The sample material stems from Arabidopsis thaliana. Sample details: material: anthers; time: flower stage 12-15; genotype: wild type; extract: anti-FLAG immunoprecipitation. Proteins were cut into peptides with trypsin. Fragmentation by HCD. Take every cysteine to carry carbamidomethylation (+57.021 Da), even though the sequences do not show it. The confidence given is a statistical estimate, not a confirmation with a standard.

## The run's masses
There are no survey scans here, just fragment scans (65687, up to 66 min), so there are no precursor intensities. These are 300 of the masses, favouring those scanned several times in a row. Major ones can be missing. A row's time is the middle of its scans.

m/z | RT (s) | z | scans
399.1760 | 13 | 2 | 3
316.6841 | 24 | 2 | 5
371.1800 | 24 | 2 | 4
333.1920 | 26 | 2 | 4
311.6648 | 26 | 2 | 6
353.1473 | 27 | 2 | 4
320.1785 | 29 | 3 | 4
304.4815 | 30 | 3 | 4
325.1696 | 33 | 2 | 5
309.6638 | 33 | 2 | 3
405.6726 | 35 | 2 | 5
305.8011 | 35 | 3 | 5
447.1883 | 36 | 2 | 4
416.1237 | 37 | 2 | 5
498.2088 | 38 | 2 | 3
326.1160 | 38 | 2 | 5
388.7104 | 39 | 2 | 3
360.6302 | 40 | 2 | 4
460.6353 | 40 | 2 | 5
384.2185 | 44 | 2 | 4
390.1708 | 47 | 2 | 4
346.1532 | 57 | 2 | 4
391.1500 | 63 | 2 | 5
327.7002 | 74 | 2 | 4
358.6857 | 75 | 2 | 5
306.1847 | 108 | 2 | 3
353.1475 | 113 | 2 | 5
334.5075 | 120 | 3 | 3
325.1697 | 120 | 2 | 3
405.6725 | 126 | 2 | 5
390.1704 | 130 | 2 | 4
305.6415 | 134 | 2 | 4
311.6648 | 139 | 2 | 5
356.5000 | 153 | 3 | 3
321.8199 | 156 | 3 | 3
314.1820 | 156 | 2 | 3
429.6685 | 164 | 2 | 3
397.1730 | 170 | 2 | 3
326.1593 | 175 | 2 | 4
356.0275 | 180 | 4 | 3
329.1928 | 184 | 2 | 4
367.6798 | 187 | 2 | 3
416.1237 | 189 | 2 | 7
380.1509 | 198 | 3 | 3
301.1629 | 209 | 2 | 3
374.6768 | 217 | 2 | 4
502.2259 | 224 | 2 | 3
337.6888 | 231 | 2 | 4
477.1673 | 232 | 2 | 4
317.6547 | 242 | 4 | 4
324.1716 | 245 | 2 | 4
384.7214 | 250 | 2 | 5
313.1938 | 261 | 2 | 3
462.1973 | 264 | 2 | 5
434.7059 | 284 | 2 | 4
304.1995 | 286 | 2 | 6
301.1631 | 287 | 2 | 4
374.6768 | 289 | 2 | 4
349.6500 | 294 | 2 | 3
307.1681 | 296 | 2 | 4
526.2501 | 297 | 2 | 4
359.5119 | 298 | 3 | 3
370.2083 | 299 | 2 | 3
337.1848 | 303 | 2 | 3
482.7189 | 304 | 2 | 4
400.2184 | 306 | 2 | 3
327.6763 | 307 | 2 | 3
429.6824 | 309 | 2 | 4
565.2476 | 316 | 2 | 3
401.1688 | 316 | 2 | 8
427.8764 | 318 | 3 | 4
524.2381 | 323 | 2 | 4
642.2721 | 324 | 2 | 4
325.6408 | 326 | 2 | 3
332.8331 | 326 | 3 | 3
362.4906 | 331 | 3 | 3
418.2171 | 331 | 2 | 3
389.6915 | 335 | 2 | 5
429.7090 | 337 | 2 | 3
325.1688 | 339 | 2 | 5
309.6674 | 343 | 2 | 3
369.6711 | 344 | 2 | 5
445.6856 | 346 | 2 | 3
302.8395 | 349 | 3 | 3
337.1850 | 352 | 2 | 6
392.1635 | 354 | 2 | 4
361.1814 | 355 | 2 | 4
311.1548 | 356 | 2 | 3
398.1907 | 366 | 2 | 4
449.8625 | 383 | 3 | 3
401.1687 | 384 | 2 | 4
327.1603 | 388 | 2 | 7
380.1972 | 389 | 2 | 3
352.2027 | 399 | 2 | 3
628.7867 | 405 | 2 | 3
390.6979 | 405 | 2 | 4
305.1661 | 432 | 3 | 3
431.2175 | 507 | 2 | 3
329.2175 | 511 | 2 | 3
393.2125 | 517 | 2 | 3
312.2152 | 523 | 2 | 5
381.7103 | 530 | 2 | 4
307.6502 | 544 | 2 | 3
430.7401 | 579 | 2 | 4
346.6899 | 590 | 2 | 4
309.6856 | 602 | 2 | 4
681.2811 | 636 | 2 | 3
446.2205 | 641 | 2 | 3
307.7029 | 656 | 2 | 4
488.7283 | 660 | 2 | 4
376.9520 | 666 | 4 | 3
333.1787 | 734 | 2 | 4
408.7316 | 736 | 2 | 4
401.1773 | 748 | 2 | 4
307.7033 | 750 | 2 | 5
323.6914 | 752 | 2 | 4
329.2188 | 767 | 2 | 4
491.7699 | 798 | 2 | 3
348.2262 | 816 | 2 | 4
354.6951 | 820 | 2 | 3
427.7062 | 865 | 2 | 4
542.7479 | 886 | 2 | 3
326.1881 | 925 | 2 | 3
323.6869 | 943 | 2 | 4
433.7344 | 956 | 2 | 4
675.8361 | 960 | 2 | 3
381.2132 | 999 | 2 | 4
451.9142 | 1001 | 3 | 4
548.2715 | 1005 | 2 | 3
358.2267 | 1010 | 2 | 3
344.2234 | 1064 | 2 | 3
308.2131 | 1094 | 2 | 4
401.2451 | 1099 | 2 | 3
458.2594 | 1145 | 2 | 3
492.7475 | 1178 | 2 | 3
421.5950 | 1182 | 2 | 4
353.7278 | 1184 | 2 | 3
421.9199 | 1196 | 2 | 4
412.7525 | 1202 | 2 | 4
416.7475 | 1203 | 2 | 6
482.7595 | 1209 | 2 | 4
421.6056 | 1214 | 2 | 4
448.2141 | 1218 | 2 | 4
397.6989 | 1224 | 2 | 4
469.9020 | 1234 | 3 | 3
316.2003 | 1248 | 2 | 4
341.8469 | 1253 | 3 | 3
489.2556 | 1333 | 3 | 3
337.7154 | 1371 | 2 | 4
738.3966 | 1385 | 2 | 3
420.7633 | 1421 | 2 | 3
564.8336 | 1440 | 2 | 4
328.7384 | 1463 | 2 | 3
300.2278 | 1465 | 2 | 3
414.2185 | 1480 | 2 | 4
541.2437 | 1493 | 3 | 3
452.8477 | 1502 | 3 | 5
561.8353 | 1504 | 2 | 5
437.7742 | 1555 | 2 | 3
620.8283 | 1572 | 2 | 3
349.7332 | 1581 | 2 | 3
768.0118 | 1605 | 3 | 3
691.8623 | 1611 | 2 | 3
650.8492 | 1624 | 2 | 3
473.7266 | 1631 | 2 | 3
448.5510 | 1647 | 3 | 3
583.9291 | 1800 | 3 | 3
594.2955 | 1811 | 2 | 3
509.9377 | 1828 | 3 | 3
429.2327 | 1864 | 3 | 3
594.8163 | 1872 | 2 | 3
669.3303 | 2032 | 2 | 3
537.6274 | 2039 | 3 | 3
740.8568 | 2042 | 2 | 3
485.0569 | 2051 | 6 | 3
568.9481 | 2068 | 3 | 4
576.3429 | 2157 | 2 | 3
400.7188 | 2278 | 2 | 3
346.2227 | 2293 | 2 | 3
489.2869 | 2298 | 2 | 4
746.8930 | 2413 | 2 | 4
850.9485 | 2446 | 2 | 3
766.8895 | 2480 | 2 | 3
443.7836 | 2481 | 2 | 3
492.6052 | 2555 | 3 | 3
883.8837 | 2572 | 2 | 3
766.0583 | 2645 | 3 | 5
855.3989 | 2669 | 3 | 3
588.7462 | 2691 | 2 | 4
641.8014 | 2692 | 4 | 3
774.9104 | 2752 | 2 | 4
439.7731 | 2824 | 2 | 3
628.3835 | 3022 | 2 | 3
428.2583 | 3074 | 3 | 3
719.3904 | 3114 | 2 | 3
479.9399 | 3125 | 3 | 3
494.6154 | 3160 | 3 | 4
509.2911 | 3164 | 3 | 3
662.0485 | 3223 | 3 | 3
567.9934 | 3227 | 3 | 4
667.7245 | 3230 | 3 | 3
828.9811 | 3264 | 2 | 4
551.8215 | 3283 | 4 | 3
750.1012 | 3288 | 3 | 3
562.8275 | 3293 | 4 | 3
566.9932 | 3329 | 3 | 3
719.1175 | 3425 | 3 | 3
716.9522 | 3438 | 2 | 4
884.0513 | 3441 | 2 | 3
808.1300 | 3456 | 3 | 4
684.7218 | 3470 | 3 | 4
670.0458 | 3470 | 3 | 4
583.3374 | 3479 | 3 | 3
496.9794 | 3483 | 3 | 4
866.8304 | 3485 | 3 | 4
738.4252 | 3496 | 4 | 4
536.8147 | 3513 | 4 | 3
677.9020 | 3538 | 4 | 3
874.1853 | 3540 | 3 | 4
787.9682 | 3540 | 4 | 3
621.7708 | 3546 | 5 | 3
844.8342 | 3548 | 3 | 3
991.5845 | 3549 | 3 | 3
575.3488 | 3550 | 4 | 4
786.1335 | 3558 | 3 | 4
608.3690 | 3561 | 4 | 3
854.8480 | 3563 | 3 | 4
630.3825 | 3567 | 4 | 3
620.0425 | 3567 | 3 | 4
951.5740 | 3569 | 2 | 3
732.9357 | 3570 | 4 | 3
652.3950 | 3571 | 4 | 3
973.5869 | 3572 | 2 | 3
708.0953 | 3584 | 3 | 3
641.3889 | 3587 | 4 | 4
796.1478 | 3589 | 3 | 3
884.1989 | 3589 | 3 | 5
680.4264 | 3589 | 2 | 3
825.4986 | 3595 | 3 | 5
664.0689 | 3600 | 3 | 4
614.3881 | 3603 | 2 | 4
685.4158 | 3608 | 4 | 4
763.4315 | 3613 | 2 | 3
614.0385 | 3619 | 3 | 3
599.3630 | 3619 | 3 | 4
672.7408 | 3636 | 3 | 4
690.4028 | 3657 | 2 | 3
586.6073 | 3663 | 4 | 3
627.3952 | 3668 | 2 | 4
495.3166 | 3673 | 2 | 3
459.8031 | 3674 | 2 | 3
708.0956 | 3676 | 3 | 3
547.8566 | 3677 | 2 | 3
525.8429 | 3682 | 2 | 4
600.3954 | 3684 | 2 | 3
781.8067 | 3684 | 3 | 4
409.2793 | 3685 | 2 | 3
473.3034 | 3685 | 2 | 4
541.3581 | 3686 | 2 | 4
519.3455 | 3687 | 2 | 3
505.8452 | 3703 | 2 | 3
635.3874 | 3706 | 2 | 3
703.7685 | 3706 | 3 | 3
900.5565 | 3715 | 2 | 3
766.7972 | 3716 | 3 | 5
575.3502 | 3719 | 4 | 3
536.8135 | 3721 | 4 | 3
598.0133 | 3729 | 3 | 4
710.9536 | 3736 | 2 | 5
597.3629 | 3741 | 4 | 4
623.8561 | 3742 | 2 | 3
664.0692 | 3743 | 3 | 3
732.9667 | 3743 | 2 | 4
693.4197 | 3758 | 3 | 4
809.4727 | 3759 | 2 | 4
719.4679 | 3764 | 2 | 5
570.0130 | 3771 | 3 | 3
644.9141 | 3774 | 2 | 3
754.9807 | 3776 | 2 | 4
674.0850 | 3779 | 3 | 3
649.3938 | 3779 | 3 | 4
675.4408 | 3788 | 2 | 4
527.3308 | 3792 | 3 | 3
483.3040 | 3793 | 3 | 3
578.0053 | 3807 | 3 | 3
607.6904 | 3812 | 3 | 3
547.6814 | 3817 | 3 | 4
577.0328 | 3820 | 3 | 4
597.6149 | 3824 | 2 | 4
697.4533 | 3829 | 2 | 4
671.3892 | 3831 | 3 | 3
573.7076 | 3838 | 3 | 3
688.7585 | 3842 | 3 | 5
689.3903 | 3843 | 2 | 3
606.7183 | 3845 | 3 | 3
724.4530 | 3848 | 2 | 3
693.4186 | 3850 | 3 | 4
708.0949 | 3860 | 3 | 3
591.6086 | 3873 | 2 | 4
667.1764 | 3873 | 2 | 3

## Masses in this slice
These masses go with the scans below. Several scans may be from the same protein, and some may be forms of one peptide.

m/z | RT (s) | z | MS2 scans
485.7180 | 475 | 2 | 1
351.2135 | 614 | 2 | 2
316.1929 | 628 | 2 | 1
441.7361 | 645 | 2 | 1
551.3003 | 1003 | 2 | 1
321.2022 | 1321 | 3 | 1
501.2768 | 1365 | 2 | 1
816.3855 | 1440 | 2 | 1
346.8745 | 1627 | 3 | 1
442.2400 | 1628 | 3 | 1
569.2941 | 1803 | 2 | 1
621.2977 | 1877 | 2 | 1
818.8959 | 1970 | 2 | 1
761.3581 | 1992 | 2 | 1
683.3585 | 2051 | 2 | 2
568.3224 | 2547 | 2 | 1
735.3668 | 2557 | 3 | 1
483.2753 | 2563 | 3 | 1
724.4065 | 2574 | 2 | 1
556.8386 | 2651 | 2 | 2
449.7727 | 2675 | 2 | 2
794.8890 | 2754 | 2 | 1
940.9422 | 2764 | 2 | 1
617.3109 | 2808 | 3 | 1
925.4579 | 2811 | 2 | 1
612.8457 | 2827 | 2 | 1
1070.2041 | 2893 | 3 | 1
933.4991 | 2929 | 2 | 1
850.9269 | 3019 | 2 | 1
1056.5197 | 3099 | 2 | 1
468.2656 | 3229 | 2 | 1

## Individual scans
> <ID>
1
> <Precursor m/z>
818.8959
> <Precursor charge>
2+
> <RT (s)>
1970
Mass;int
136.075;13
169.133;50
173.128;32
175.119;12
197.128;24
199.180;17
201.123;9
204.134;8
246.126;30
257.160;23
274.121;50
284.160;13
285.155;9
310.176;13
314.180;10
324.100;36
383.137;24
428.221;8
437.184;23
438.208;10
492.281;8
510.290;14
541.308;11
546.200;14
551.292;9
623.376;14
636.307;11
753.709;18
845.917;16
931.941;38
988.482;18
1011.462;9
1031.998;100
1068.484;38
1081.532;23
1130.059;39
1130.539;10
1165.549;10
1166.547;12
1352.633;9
Assignments:
204.134 y2
636.307 y8
1011.462 y13
1068.484 y14
1352.633 y18
285.155 b4
438.208 b7-18
551.292 b8-18
257.160 a4
Possible identities:
1. GGGIGGGIGGGGGFGGGGGFGK [low, 60%]
2. another sequence or form [low, 40%]
Source protein: Transmembrane protein (KRATOS, Q9LW52), if the peptide is right

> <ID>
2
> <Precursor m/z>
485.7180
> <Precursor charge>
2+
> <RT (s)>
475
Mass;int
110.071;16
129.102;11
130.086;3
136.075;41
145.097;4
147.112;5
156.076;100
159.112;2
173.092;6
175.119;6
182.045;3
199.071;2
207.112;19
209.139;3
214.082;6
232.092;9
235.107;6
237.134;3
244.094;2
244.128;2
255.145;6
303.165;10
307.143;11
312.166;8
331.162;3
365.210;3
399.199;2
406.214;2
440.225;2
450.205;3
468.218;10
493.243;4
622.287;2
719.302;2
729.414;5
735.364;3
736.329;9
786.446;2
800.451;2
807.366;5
Assignments:
147.112 y1
307.143 y2
406.214 y3
493.243 y4
622.287 y5
736.329 y6
807.366 y7
235.107 b2
129.102 y1-18
130.086 y1-17
719.302 y6-17
207.112 a2
136.075 imm Y
Possible identities:
1. YANESVCK [high, 99%]
Source protein: Ras-related protein RABD1 (RABD1, Q9ZRE2)

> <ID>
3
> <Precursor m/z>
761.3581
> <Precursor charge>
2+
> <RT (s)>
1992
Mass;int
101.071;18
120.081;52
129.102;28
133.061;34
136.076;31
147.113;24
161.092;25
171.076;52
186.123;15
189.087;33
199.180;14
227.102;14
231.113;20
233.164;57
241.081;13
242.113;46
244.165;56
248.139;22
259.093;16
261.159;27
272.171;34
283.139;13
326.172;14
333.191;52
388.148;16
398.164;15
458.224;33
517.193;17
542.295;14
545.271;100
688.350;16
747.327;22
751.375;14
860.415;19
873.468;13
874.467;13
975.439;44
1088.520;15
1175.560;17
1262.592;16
Assignments:
147.113 y1
333.191 y2
545.271 y4
747.327 y6
860.415 y7
975.439 y8
1088.520 y9
1175.560 y10
1262.592 y11
189.087 b2
129.102 y1-18
171.076 b2-18
242.113 b3-18
161.092 a2
Possible identities:
1. TSASSIDLSDPDWK [high, 99%]
Source protein: ATP-dependent 6-phosphofructokinase 5, chloroplastic (PFK5, Q8VYN6)

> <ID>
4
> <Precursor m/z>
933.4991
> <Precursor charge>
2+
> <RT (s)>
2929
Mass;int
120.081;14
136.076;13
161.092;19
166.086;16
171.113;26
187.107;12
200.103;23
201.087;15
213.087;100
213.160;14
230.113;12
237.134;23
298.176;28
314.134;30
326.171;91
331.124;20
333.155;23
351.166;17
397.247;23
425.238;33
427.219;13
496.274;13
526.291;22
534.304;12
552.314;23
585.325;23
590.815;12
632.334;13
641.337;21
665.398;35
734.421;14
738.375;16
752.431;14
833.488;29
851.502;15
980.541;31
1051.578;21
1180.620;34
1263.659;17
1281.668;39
Assignments:
161.092 y2
585.325 y6
237.134 b2
552.314 b5
665.398 b6
752.431 b7
851.502 b8
980.541 b9
1051.578 b10
526.291 b10(2+)
1180.620 b11
590.815 b11(2+)
1281.668 b12
641.337 b12(2+)
534.304 b5-18
734.421 b7-18
833.488 b8-18
1263.659 b12-18
632.334 b12-18(2+)
738.375 b14-18(2+)
171.113 internal VA
187.107 internal SV
201.087 internal EA
213.087 internal PD
213.160 internal LV
314.134 internal TPD
326.171 internal PDL
425.238 internal PDLV
427.219 internal TPDL
496.274 internal PDLVA
Possible identities:
1. VHTTLLSVEAETPDLVAA [high, 99%]
Source protein: 26S proteasome non-ATPase regulatory subunit 13 homolog A (RPN9A, Q8RWF0) (or a close relative)

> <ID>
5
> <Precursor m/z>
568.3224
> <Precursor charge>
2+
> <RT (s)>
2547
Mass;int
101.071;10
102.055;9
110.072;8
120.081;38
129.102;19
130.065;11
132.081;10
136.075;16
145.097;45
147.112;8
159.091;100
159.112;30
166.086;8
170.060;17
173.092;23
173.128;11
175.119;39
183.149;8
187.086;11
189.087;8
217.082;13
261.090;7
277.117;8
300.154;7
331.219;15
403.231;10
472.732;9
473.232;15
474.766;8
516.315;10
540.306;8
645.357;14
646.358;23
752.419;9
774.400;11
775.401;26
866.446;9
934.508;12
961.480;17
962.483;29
Assignments:
147.112 y1
752.419 y6
129.102 y1-18
101.071 imm Q
102.055 imm E
136.075 imm Y
Possible identities:
1. AALQYLESLK [low, 60%]
2. another sequence or form [low, 40%]
Source protein: 26S proteasome non-ATPase regulatory subunit 13 homolog A (RPN9A, Q8RWF0), if the peptide is right
Probable co-eluting peptide: TAWEELIDR/2 at m/z 566.79, with b2 173.092, y1 175.119, y3 403.231, y4 516.315, y5 645.357, y6 774.400

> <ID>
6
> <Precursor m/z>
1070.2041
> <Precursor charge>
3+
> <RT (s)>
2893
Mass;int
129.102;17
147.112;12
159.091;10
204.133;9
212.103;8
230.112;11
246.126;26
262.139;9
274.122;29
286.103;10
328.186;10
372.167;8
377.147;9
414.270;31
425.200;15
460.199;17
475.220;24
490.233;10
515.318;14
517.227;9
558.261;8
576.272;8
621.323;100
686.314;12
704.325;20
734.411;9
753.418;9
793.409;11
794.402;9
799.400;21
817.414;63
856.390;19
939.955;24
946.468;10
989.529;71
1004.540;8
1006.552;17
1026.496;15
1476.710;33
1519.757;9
Assignments:
147.112 y1
204.133 y2
414.270 y4
515.318 y5
793.409 y7
989.529 y9
1519.757 y15
1026.496 y28(3+)
129.102 y1-18
372.167 internal WGQ
460.199 internal CIW
475.220 internal PVYD
159.091 imm W
Possible identities:
1. KVMPTSLERCIWGQGDGSTIPVYDTPIGK via the M+3 peak [low, 50%]
2. KVMPTSLERCIWGQ(deam)GDGSTIPVYDTPIGK via the M+2 peak [low, 40%]
Source protein: Nitrilase 3 (NIT3, P46010)

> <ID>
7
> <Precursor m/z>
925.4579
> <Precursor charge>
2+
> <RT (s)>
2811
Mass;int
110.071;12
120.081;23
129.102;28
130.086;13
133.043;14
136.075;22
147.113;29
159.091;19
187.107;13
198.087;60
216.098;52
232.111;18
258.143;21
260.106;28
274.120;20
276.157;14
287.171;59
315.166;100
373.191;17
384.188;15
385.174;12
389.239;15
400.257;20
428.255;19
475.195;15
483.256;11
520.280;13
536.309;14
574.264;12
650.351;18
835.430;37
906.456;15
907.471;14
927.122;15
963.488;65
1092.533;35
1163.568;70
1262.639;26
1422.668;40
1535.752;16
Assignments:
147.113 y1
276.157 y2
389.239 y3
536.309 y4
650.351 y5
835.430 y7
963.488 y9
1092.533 y10
1163.568 y11
1262.639 y12
1422.668 y13
1535.752 y14
216.098 b3
315.166 b4
129.102 y1-18
130.086 y1-17
258.143 y2-18
198.087 b3-18
287.171 a4
232.111 internal CV-28
260.106 internal CV
274.120 internal IC
373.191 internal VIC
120.081 imm F
133.043 imm C(cam)
Possible identities:
1. GSAVICVAEGAGQNFLEK [high, 99%]
Source protein: ATP-dependent 6-phosphofructokinase 5, chloroplastic (PFK5, Q8VYN6)

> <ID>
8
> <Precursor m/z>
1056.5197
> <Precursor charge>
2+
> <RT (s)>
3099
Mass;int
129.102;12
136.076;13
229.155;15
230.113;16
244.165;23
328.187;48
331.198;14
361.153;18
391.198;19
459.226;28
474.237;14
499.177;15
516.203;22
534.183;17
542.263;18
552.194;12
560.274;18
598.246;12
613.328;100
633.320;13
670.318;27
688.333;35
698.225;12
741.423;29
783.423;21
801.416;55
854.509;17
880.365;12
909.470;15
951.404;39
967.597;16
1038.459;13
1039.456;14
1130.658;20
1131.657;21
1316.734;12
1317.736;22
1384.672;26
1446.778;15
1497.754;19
Assignments:
633.320 y5
909.470 y7
1384.672 y12
1497.754 y13
516.203 b6
129.102 y1-18
499.177 b6-17
598.246 b7-17
136.076 imm Y
Possible identities:
1. DASGNAVLGDFGVYIQQETK [fairly high, 90%]
Source protein: ATP-dependent 6-phosphofructokinase 5, chloroplastic (PFK5, Q8VYN6)

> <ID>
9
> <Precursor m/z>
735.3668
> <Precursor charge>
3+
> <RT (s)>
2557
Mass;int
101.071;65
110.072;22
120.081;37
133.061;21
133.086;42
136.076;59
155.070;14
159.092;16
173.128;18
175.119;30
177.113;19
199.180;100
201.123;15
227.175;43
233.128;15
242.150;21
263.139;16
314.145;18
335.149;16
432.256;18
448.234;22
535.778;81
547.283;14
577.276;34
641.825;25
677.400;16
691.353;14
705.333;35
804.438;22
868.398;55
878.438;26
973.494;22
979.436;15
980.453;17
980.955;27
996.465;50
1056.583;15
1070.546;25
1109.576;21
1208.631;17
Assignments:
175.119 y1
335.149 y2
448.234 y3
577.276 y4
705.333 y5
868.398 y6
996.465 y7
227.175 b2
1109.576 b10
1208.631 b11
979.436 y7-17
980.453 y16-18(2+)
980.955 y16-17(2+)
199.180 a2
242.150 internal LQ
101.071 imm Q
110.072 imm H
120.081 imm F
136.076 imm Y
Possible identities:
1. ILQAFNHGDLVQYQELCR [high, 99%]
Source protein: 26S proteasome non-ATPase regulatory subunit 13 homolog A (RPN9A, Q8RWF0) (or a close relative)

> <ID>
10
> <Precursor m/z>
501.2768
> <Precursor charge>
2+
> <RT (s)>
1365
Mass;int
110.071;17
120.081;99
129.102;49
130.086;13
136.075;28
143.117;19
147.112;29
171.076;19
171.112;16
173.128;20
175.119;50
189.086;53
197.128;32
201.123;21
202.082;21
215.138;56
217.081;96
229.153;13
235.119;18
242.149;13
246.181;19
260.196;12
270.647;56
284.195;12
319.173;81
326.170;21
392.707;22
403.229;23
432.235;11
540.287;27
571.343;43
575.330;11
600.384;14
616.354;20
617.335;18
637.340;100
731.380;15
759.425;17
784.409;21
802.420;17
Assignments:
147.112 y1
246.181 y2
571.343 y5
759.425 y7
129.102 y1-18
130.086 y1-17
229.153 y2-17
215.138 a2
Possible identities:
1. EISTPIDVK [high, 98%]
Source protein: ATP-dependent 6-phosphofructokinase 5, chloroplastic (PFK5, Q8VYN6)

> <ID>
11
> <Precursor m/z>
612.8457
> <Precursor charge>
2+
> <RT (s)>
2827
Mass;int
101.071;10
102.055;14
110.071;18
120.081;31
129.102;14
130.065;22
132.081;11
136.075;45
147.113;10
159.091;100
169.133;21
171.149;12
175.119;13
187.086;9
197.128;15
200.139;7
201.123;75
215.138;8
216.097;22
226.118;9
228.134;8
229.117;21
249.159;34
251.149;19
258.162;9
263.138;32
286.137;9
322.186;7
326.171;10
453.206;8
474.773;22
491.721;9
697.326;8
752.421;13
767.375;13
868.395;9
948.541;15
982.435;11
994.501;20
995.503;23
Assignments:
147.113 y1
752.421 y6
948.541 y8
474.773 y8(2+)
129.102 y1-18
249.159 a2
102.055 imm E
136.075 imm Y
Possible identities:
1. LYPVEILYSK [fairly high, 90%]
Source protein: Probable pre-mRNA-splicing factor ATP-dependent RNA helicase DEAH4 (At1g27900, Q93Y16)

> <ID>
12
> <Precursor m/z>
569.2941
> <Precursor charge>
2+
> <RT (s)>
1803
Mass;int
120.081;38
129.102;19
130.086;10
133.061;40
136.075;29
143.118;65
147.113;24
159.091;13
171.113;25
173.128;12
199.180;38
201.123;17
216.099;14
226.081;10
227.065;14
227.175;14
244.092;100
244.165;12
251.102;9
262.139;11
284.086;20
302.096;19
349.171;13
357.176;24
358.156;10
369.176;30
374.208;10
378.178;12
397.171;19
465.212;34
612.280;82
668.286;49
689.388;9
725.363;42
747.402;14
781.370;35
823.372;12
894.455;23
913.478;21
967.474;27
Assignments:
147.113 y1
262.139 y2
689.388 y6
967.474 y8
171.113 b2
129.102 y1-18
130.086 y1-17
143.118 a2
136.075 imm Y
Possible identities:
1. AVDYLNSLDK [fairly high, 90%]
Source protein: Phosphoenolpyruvate carboxykinase (ATP) 2 (PCK2, B5X574)
Probable co-eluting peptide: EGDLLFSCAK/2 at m/z 570.28, with b3 302.096, y3 378.178, y4 465.212, y5 612.280, y6 725.363

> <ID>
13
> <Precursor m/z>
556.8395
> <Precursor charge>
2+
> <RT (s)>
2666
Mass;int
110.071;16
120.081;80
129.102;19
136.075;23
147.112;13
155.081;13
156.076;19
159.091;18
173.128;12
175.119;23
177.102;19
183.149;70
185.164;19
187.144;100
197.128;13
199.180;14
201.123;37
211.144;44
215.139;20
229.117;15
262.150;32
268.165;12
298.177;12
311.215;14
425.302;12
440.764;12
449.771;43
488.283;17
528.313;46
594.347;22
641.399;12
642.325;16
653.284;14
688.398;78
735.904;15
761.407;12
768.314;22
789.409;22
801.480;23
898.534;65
Assignments:
175.119 y1
488.283 y4
688.398 y6
801.480 y7
898.534 y8
449.771 y8(2+)
215.139 b2
440.764 y8-18(2+)
197.128 b2-18
187.144 a2
298.177 internal PLS
Possible identities:
1. TIPLSIIAER [high, 99%]
Source protein: 26S proteasome non-ATPase regulatory subunit 13 homolog A (RPN9A, Q8RWF0)

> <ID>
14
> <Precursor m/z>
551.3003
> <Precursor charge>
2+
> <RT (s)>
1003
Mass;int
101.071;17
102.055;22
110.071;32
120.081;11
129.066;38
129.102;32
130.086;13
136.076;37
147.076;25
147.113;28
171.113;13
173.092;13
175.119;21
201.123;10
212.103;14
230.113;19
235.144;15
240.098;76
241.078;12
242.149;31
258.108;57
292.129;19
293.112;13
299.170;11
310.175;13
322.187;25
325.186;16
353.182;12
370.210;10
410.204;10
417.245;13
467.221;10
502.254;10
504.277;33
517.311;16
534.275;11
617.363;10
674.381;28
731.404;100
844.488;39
Assignments:
147.113 y1
417.245 y4
504.277 y5
617.363 y6
674.381 y7
731.404 y8
844.488 y9
258.108 b2
129.102 y1-18
130.086 y1-17
240.098 b2-18
353.182 b3-18
410.204 b4-18
467.221 b5-18
102.055 a1
230.113 a2
171.113 internal IG
201.123 internal LS
242.149 internal QI
299.170 internal QIG
101.071 imm Q
Possible identities:
1. EQIGGLSGNVK [high, 99%]
Source protein: ATP synthase subunit a-2 (ATP6-2, P92547) (or a close relative)

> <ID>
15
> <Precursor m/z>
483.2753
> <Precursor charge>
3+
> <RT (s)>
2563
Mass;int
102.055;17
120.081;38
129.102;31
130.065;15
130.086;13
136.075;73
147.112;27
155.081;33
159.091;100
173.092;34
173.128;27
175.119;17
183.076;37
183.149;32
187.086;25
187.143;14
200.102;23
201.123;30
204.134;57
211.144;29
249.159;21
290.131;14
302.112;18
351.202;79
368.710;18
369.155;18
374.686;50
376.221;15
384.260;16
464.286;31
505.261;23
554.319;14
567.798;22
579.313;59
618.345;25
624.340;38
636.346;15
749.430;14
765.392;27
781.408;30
Assignments:
147.112 y1
376.221 y3
505.261 y4
618.345 y5
781.408 y6
554.319 b5
129.102 y1-18
130.086 y1-17
187.143 a2
102.055 imm E
136.075 imm Y
Possible identities:
1. ITEPIIYIETQK [high, 99%]
Source protein: 26S proteasome non-ATPase regulatory subunit 13 homolog A (RPN9A, Q8RWF0)
Probable co-eluting peptide: EAWDIFGK/2 at m/z 483.24, with y2 204.134, y3 351.202, y4 464.286, y5 579.313, y6 765.392

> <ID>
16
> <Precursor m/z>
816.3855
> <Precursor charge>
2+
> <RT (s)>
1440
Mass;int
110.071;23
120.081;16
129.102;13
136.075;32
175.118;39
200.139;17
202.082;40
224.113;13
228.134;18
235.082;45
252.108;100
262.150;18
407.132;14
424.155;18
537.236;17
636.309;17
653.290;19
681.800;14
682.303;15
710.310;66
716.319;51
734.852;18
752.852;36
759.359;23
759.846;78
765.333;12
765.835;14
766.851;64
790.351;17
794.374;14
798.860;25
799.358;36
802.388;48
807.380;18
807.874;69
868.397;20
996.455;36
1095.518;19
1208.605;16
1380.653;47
Relative to scan 9, this peptide measures about 572.32 Da lighter. Recurring here: scan 9's y1, y6 and y7. Moved by the same mass: that scan's b11 to 636.309 (b6 here).
Assignments:
175.118 y1
868.397 y6
996.455 y7
1095.518 y8
1208.605 y9
1380.653 y11
759.359 y12(2+)
252.108 b2
424.155 b4
537.236 b5
636.309 b6
235.082 b2-17
407.132 b4-17
224.113 a2
807.380 p-18(2+)
807.874 p-17(2+)
200.139 internal VQ-28
228.134 internal VQ
110.071 imm H
136.075 imm Y
Possible identities:
1. NHGDLVQYQELCR [high, 99%]
Source protein: 26S proteasome non-ATPase regulatory subunit 13 homolog A (RPN9A, Q8RWF0) (or a close relative)

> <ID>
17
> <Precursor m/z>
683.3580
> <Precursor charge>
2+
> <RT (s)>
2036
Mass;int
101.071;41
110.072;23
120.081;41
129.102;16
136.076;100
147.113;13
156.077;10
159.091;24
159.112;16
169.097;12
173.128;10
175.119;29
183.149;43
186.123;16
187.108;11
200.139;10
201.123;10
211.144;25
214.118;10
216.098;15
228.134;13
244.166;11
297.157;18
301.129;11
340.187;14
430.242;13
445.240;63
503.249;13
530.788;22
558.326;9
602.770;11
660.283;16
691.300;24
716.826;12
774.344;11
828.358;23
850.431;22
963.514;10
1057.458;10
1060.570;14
Assignments:
147.113 y1
445.240 y4
558.326 y5
850.431 y7
963.514 y8
1060.570 y9
530.788 y9(2+)
129.102 y1-18
340.187 internal PIE
503.249 internal YPIE
136.076 imm Y
Possible identities:
1. AAYPIEYIPNSK [high, 99%]
Source protein: Phosphoenolpyruvate carboxykinase (ATP) 2 (PCK2, B5X574)

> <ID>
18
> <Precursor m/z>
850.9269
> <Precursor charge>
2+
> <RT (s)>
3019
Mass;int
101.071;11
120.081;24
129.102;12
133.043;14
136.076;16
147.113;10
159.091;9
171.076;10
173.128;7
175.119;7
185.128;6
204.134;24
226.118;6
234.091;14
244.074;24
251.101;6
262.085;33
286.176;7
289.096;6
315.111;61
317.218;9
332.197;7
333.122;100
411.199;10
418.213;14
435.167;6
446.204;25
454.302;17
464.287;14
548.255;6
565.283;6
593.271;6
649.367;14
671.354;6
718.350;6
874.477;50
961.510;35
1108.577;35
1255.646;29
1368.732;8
Assignments:
147.113 y1
204.134 y2
317.218 y3
464.287 y4
649.367 y6
874.477 y8
961.510 y9
1108.577 y10
1255.646 y11
1368.732 y12
262.085 b2
333.122 b3
446.204 b4
593.271 b5
129.102 y1-18
244.074 b2-18
315.111 b3-18
133.043 a1
234.091 a2
418.213 a4
565.283 a5
185.128 internal AL
226.118 internal PQ
286.176 internal TAL
332.197 internal ALF
411.199 internal PQGQ
671.354 internal PQGQFL
101.071 imm Q
120.081 imm F
Possible identities:
1. CTALFFSPQGQFLGK [high, 99%]
Source protein: Nitrilase 3 (NIT3, P46010) (or a close relative)

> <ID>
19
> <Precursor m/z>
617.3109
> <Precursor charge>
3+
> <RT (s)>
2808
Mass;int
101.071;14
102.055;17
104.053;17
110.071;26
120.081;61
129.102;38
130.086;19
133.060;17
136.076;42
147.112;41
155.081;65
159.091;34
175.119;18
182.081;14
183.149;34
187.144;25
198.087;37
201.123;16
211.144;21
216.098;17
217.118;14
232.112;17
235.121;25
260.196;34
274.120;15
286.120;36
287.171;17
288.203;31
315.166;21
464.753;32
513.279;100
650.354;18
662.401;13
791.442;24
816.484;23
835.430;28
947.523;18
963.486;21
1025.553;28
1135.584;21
The same neutral mass as scan 7, in a different charge state and at about the same time. Recurring here: scan 7's b3, b4, y1, y5, y7 and y9.
Assignments:
147.112 y1
650.354 y5
835.430 y7
963.486 y9
216.098 b3
315.166 b4
129.102 y1-18
130.086 y1-17
198.087 b3-18
287.171 a4
101.071 imm Q
102.055 imm E
120.081 imm F
Possible identities:
1. GSAVICVAEGAGQNFLEK [fairly high, 90%]
Source protein: ATP-dependent 6-phosphofructokinase 5, chloroplastic (PFK5, Q8VYN6)

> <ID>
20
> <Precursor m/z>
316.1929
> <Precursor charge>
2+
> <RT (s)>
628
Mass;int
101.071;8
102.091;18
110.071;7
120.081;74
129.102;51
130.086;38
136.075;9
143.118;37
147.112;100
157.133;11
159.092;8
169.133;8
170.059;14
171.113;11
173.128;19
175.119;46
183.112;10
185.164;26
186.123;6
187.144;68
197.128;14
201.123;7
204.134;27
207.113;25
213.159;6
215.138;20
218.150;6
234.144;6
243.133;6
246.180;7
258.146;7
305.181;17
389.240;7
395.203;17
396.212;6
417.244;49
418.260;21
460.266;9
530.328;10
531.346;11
Assignments:
147.112 y1
204.134 y2
417.244 y5
530.328 y6
215.138 b2
129.102 y1-18
130.086 y1-17
186.123 y2-18
197.128 b2-18
187.144 a2
Possible identities:
1. TLVGGGK [fairly high, 90%]
Source protein: Transmembrane protein (KRATOS, Q9LW52)

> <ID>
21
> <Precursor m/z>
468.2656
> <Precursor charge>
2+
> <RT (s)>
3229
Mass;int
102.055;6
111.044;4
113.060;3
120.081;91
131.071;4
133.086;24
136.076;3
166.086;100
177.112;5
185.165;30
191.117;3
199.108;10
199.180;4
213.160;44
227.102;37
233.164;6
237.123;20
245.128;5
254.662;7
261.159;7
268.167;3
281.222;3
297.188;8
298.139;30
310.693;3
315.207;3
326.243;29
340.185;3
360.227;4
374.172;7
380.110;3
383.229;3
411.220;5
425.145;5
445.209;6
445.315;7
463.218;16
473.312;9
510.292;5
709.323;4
Assignments:
166.086 y1
237.123 y2
463.218 y4
213.160 b2
326.243 b3
473.312 b4
445.209 y4-18
185.165 a2
445.315 a4
199.108 internal PE-28
227.102 internal PE
233.164 internal LF-28
245.128 internal FP
261.159 internal LF
298.139 internal PEA
360.227 internal VLF
374.172 internal FPE
102.055 imm E
120.081 imm F
Possible identities:
1. LVLFPEAF [high, 98%]
Source protein: Nitrilase 3 (NIT3, P46010)

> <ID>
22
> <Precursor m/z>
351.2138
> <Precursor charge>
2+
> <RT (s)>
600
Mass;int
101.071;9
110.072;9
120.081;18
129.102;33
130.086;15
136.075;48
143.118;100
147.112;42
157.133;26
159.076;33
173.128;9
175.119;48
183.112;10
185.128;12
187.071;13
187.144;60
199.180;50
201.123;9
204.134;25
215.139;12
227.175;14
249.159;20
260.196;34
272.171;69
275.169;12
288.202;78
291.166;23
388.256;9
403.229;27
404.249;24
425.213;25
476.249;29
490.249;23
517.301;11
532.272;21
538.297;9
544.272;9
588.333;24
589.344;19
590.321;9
Assignments:
147.112 y1
204.134 y2
275.169 y3
388.256 y4
517.301 y5
588.333 y6
185.128 b2
129.102 y1-18
130.086 y1-17
157.133 a2
Possible identities:
1. LAELAGK [high, 98%]
Source protein: Nitrilase 3 (NIT3, P46010) (or a close relative)

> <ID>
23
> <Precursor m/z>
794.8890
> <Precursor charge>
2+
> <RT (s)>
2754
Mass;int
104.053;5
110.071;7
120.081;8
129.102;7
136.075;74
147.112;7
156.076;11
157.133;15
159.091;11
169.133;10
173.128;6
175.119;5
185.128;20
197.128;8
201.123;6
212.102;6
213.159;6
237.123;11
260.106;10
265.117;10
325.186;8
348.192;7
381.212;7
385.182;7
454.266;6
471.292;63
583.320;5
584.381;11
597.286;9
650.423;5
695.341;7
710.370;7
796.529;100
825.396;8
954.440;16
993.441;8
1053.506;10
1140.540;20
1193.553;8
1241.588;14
Assignments:
147.112 y1
381.212 y3
597.286 y5
710.370 y6
825.396 y7
954.440 y8
1053.506 y9
1140.540 y10
1241.588 y11
185.128 b2
348.192 b3
129.102 y1-18
157.133 a2
120.081 imm F
136.075 imm Y
Possible identities:
1. LAYTSVEDLSESFK [high, 99%]
Source protein: 26S proteasome non-ATPase regulatory subunit 13 homolog A (RPN9A, Q8RWF0)

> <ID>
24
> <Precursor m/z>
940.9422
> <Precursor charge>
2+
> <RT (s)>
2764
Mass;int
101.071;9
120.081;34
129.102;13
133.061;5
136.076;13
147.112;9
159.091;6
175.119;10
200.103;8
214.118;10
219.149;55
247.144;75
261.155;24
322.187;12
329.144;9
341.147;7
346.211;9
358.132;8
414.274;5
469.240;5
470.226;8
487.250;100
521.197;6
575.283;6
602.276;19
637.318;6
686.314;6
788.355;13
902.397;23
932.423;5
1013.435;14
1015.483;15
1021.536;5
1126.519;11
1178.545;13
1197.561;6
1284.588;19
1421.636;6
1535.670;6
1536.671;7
Assignments:
147.112 y1
261.155 y2
487.250 y4
602.276 y5
788.355 y6
902.397 y7
1015.483 y8
1178.545 y9
1421.636 y11
1535.670 y12
247.144 b2
346.211 b3
575.283 b5
129.102 y1-18
469.240 y4-18
470.226 y4-17
686.314 b6-17
219.149 a2
932.423 p-17(2+)
214.118 internal VN
329.144 internal VND
341.147 internal PEN
521.197 internal NDQY
101.071 imm Q
120.081 imm F
136.076 imm Y
159.091 imm W
1536.671 y12 13C
Possible identities:
1. VFVNDQYLNWDPENK [high, 99%]
Source protein: Phosphoenolpyruvate carboxykinase (ATP) 2 (PCK2, B5X574)

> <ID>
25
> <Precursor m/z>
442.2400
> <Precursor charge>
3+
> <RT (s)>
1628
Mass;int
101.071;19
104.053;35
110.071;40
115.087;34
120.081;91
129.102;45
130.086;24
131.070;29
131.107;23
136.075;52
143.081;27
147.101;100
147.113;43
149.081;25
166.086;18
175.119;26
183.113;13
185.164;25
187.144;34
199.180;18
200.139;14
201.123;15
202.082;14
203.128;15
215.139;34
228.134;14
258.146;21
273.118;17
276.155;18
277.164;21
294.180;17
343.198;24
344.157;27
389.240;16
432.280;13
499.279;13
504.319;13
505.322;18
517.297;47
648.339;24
Assignments:
147.113 y1
276.155 y2
389.240 y3
517.297 y5
648.339 y6
499.279 y9(2+)
129.102 y1-18
130.086 y1-17
258.146 y2-18
104.053 imm M
110.071 imm H
Possible identities:
1. NNVHLVMGAIEK [high, 99%]
Source protein: Nitrilase 3 (NIT3, P46010)

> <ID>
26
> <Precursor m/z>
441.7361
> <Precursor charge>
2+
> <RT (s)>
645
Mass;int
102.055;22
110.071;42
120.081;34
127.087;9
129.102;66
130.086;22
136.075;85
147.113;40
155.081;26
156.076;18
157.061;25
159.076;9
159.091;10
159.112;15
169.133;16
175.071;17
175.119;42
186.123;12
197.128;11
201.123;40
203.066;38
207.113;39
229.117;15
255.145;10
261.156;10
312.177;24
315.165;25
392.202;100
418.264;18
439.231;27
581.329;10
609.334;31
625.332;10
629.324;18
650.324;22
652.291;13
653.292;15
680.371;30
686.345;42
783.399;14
Assignments:
175.119 y1
629.324 y5
315.165 y5(2+)
686.345 y6
783.399 y7
392.202 y7(2+)
197.128 b2
169.133 a2
102.055 imm E
Possible identities:
1. VPGPEVER [medium, 75%]
2. another sequence or form [very low, 25%]
Source protein: Nitrilase 3 (NIT3, P46010) (or a close relative), if the peptide is right

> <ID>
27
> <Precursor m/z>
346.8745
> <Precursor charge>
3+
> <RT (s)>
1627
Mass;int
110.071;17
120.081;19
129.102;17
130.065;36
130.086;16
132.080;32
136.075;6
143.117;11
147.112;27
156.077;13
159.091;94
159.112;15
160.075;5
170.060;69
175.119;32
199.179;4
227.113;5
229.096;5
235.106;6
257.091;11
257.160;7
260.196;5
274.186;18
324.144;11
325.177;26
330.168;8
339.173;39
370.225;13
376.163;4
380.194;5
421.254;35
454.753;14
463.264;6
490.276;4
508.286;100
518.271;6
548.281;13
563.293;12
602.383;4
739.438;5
Assignments:
147.112 y1
260.196 y2
602.383 y5
739.438 y6
370.225 y6(2+)
463.264 y7(2+)
129.102 y1-18
130.086 y1-17
454.753 y7-17(2+)
110.071 imm H
159.091 imm W
Possible identities:
1. LWHQLTLK [high, 99%]
Source protein: 26S proteasome non-ATPase regulatory subunit 13 homolog A (RPN9A, Q8RWF0) (or a close relative)

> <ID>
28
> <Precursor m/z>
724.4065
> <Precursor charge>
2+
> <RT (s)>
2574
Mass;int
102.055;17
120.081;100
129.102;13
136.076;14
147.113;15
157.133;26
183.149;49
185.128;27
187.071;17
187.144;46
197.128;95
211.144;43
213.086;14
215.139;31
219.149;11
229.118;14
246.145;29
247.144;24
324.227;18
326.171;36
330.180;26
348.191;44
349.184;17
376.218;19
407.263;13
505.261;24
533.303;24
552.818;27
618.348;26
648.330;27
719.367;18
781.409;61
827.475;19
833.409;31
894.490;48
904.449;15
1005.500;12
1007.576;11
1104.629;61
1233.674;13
Same neutral mass as scan 15, at another charge and at about the same time. Recurring here: that scan's y1, y3, y4, y5 and y6.
Assignments:
147.113 y1
376.218 y3
505.261 y4
618.348 y5
781.409 y6
894.490 y7
1007.576 y8
1104.629 y9
552.818 y9(2+)
1233.674 y10
215.139 b2
129.102 y1-18
197.128 b2-18
326.171 b3-18
187.144 a2
183.149 internal PI-28
211.144 internal PI
324.227 internal PII
102.055 imm E
136.076 imm Y
Possible identities:
1. ITEPIIYIETQK [high, 99%]
Source protein: 26S proteasome non-ATPase regulatory subunit 13 homolog A (RPN9A, Q8RWF0)
Probable co-eluting peptide: ALAGQTNESFFTANADALSSR/3 at m/z 724.35, with b2 185.128, y3 349.184, y5 533.303, y6 648.330, y7 719.367, y8 833.409, y9 904.449, y10 1005.500

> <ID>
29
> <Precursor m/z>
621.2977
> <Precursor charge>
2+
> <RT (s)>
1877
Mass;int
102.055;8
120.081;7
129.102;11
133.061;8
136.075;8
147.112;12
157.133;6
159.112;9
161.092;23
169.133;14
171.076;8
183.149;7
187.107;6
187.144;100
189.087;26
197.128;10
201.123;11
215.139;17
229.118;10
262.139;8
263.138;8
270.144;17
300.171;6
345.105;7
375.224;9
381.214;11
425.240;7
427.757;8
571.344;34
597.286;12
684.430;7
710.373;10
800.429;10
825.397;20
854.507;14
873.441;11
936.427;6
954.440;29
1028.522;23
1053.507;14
Compared with scan 23, the neutral mass is about 347.18 Da lighter. The peaks in common include scan 23's y1, y3, y5, y6, y7, y8 and y9.
Assignments:
147.112 y1
381.214 y3
597.286 y5
710.373 y6
825.397 y7
954.440 y8
1053.507 y9
189.087 b2
129.102 y1-18
936.427 y8-18
171.076 b2-18
270.144 b3-18
161.092 a2
102.055 imm E
120.081 imm F
Possible identities:
1. TSVEDLSESFK [high, 99%]
Source protein: 26S proteasome non-ATPase regulatory subunit 13 homolog A (RPN9A, Q8RWF0)

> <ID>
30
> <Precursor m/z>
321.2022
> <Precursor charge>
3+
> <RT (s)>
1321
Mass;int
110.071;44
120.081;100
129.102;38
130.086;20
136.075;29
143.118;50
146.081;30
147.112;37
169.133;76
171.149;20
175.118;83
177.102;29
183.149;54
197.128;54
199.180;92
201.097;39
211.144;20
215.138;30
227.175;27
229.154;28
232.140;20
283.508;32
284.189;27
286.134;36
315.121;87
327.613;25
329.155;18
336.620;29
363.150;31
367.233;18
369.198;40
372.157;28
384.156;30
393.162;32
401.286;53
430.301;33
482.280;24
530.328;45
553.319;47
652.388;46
Assignments:
175.118 y1
369.198 y3
482.280 y4
553.319 y5
652.388 y6
283.508 y8(3+)
211.144 b2
183.149 a2
367.233 internal PVVA
110.071 imm H
Possible identities:
1. IPVVALGHR [high, 99%]
Source protein: Subtilisin-like protease SBT2.5 (SBT2.5, O64481)

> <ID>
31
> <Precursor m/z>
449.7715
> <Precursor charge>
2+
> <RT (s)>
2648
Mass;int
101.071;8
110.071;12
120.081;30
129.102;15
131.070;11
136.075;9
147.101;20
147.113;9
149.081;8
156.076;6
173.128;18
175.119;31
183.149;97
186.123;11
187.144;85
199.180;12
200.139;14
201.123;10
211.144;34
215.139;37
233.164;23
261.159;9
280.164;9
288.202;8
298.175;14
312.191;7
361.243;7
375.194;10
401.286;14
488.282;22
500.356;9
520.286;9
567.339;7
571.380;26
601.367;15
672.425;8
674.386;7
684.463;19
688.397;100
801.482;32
Compared with scan 13, the neutral mass is about 214.14 Da lighter. Shared peaks include scan 13's y1, y4, y6 and y7.
Assignments:
175.119 y1
375.194 y3
488.282 y4
601.367 y5
688.397 y6
801.482 y7
211.144 b2
298.175 b3
280.164 b3-18
183.149 a2
173.128 internal LS-28
201.123 internal LS
Possible identities:
1. PLSIIAER [high, 99%]
Source protein: 26S proteasome non-ATPase regulatory subunit 13 homolog A (RPN9A, Q8RWF0)

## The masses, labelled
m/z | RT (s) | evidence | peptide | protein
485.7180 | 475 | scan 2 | YANESVCK | RABD1
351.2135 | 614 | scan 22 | LAELAGK | NIT3 (or a close relative)
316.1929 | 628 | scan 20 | TLVGGGK | KRATOS
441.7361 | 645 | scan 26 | VPGPEVER (uncertain) | NIT3 (or a close relative), if the peptide is right
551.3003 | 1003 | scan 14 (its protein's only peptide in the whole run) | EQIGGLSGNVK | ATP6-2 (or a close relative) (rests on one peptide)
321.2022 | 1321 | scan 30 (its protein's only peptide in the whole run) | IPVVALGHR | SBT2.5 (rests on one peptide)
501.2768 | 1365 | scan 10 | EISTPIDVK | PFK5
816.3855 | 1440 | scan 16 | NHGDLVQYQELCR | RPN9A (or a close relative)
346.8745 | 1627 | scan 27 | LWHQLTLK | RPN9A (or a close relative)
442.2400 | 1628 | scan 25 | NNVHLVMGAIEK | NIT3
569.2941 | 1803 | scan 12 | AVDYLNSLDK | PCK2
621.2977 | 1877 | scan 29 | TSVEDLSESFK | RPN9A
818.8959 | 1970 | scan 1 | GGGIGGGIGGGGGFGGGGGFGK (uncertain) | KRATOS, if the peptide is right
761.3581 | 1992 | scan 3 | TSASSIDLSDPDWK | PFK5
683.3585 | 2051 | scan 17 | AAYPIEYIPNSK | PCK2
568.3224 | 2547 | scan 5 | AALQYLESLK (uncertain) | RPN9A, if the peptide is right
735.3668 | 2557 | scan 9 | ILQAFNHGDLVQYQELCR | RPN9A (or a close relative)
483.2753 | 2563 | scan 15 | ITEPIIYIETQK | RPN9A
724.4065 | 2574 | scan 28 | ITEPIIYIETQK | RPN9A
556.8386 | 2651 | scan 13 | TIPLSIIAER | RPN9A
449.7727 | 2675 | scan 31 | PLSIIAER | RPN9A
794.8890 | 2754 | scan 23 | LAYTSVEDLSESFK | RPN9A
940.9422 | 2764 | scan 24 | VFVNDQYLNWDPENK | PCK2
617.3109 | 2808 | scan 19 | GSAVICVAEGAGQNFLEK | PFK5
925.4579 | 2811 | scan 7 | GSAVICVAEGAGQNFLEK | PFK5
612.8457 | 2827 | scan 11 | LYPVEILYSK | At1g27900
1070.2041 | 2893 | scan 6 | KVMPTSLERCIWGQGDGSTIPVYDTPIGK via the M+3 peak (uncertain) | NIT3
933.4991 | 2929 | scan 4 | VHTTLLSVEAETPDLVAA | RPN9A (or a close relative)
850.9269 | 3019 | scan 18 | CTALFFSPQGQFLGK | NIT3 (or a close relative)
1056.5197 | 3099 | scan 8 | DASGNAVLGDFGVYIQQETK | PFK5
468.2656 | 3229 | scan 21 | LVLFPEAF | NIT3

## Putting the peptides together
- Scans 3, 7, 8, 10 and 19: 4 peptides of ATP-dependent 6-phosphofructokinase 5, chloroplastic (PFK5, Q8VYN6). These scans cover residues 61-74, 400-417, 422-441 and 446-454 of its 537 residues.
- Scans 4, 9, 13, 15, 16, 23, 27, 28, 29 and 31: 9 peptides of 26S proteasome non-ATPase regulatory subunit 13 homolog A (RPN9A, Q8RWF0). These scans cover residues 32-39, 111-122, 185-198, 241-258, 299-308 and 369-386 of its 386 residues. 4 of the peptides could also come from a close relative. Scan 5 may belong here too.
- Scans 6, 18, 21, 22 and 25: 5 peptides of Nitrilase 3 (NIT3, P46010). These scans cover residues 60-67, 110-128, 135-149 and 152-180 of its 346 residues. 2 of the peptides could also come from a close relative. Scan 26 may belong here too.
- Scans 12, 17 and 24: 3 peptides of Phosphoenolpyruvate carboxykinase (ATP) 2 (PCK2, B5X574). These scans cover residues 228-252 and 455-466 of its 670 residues.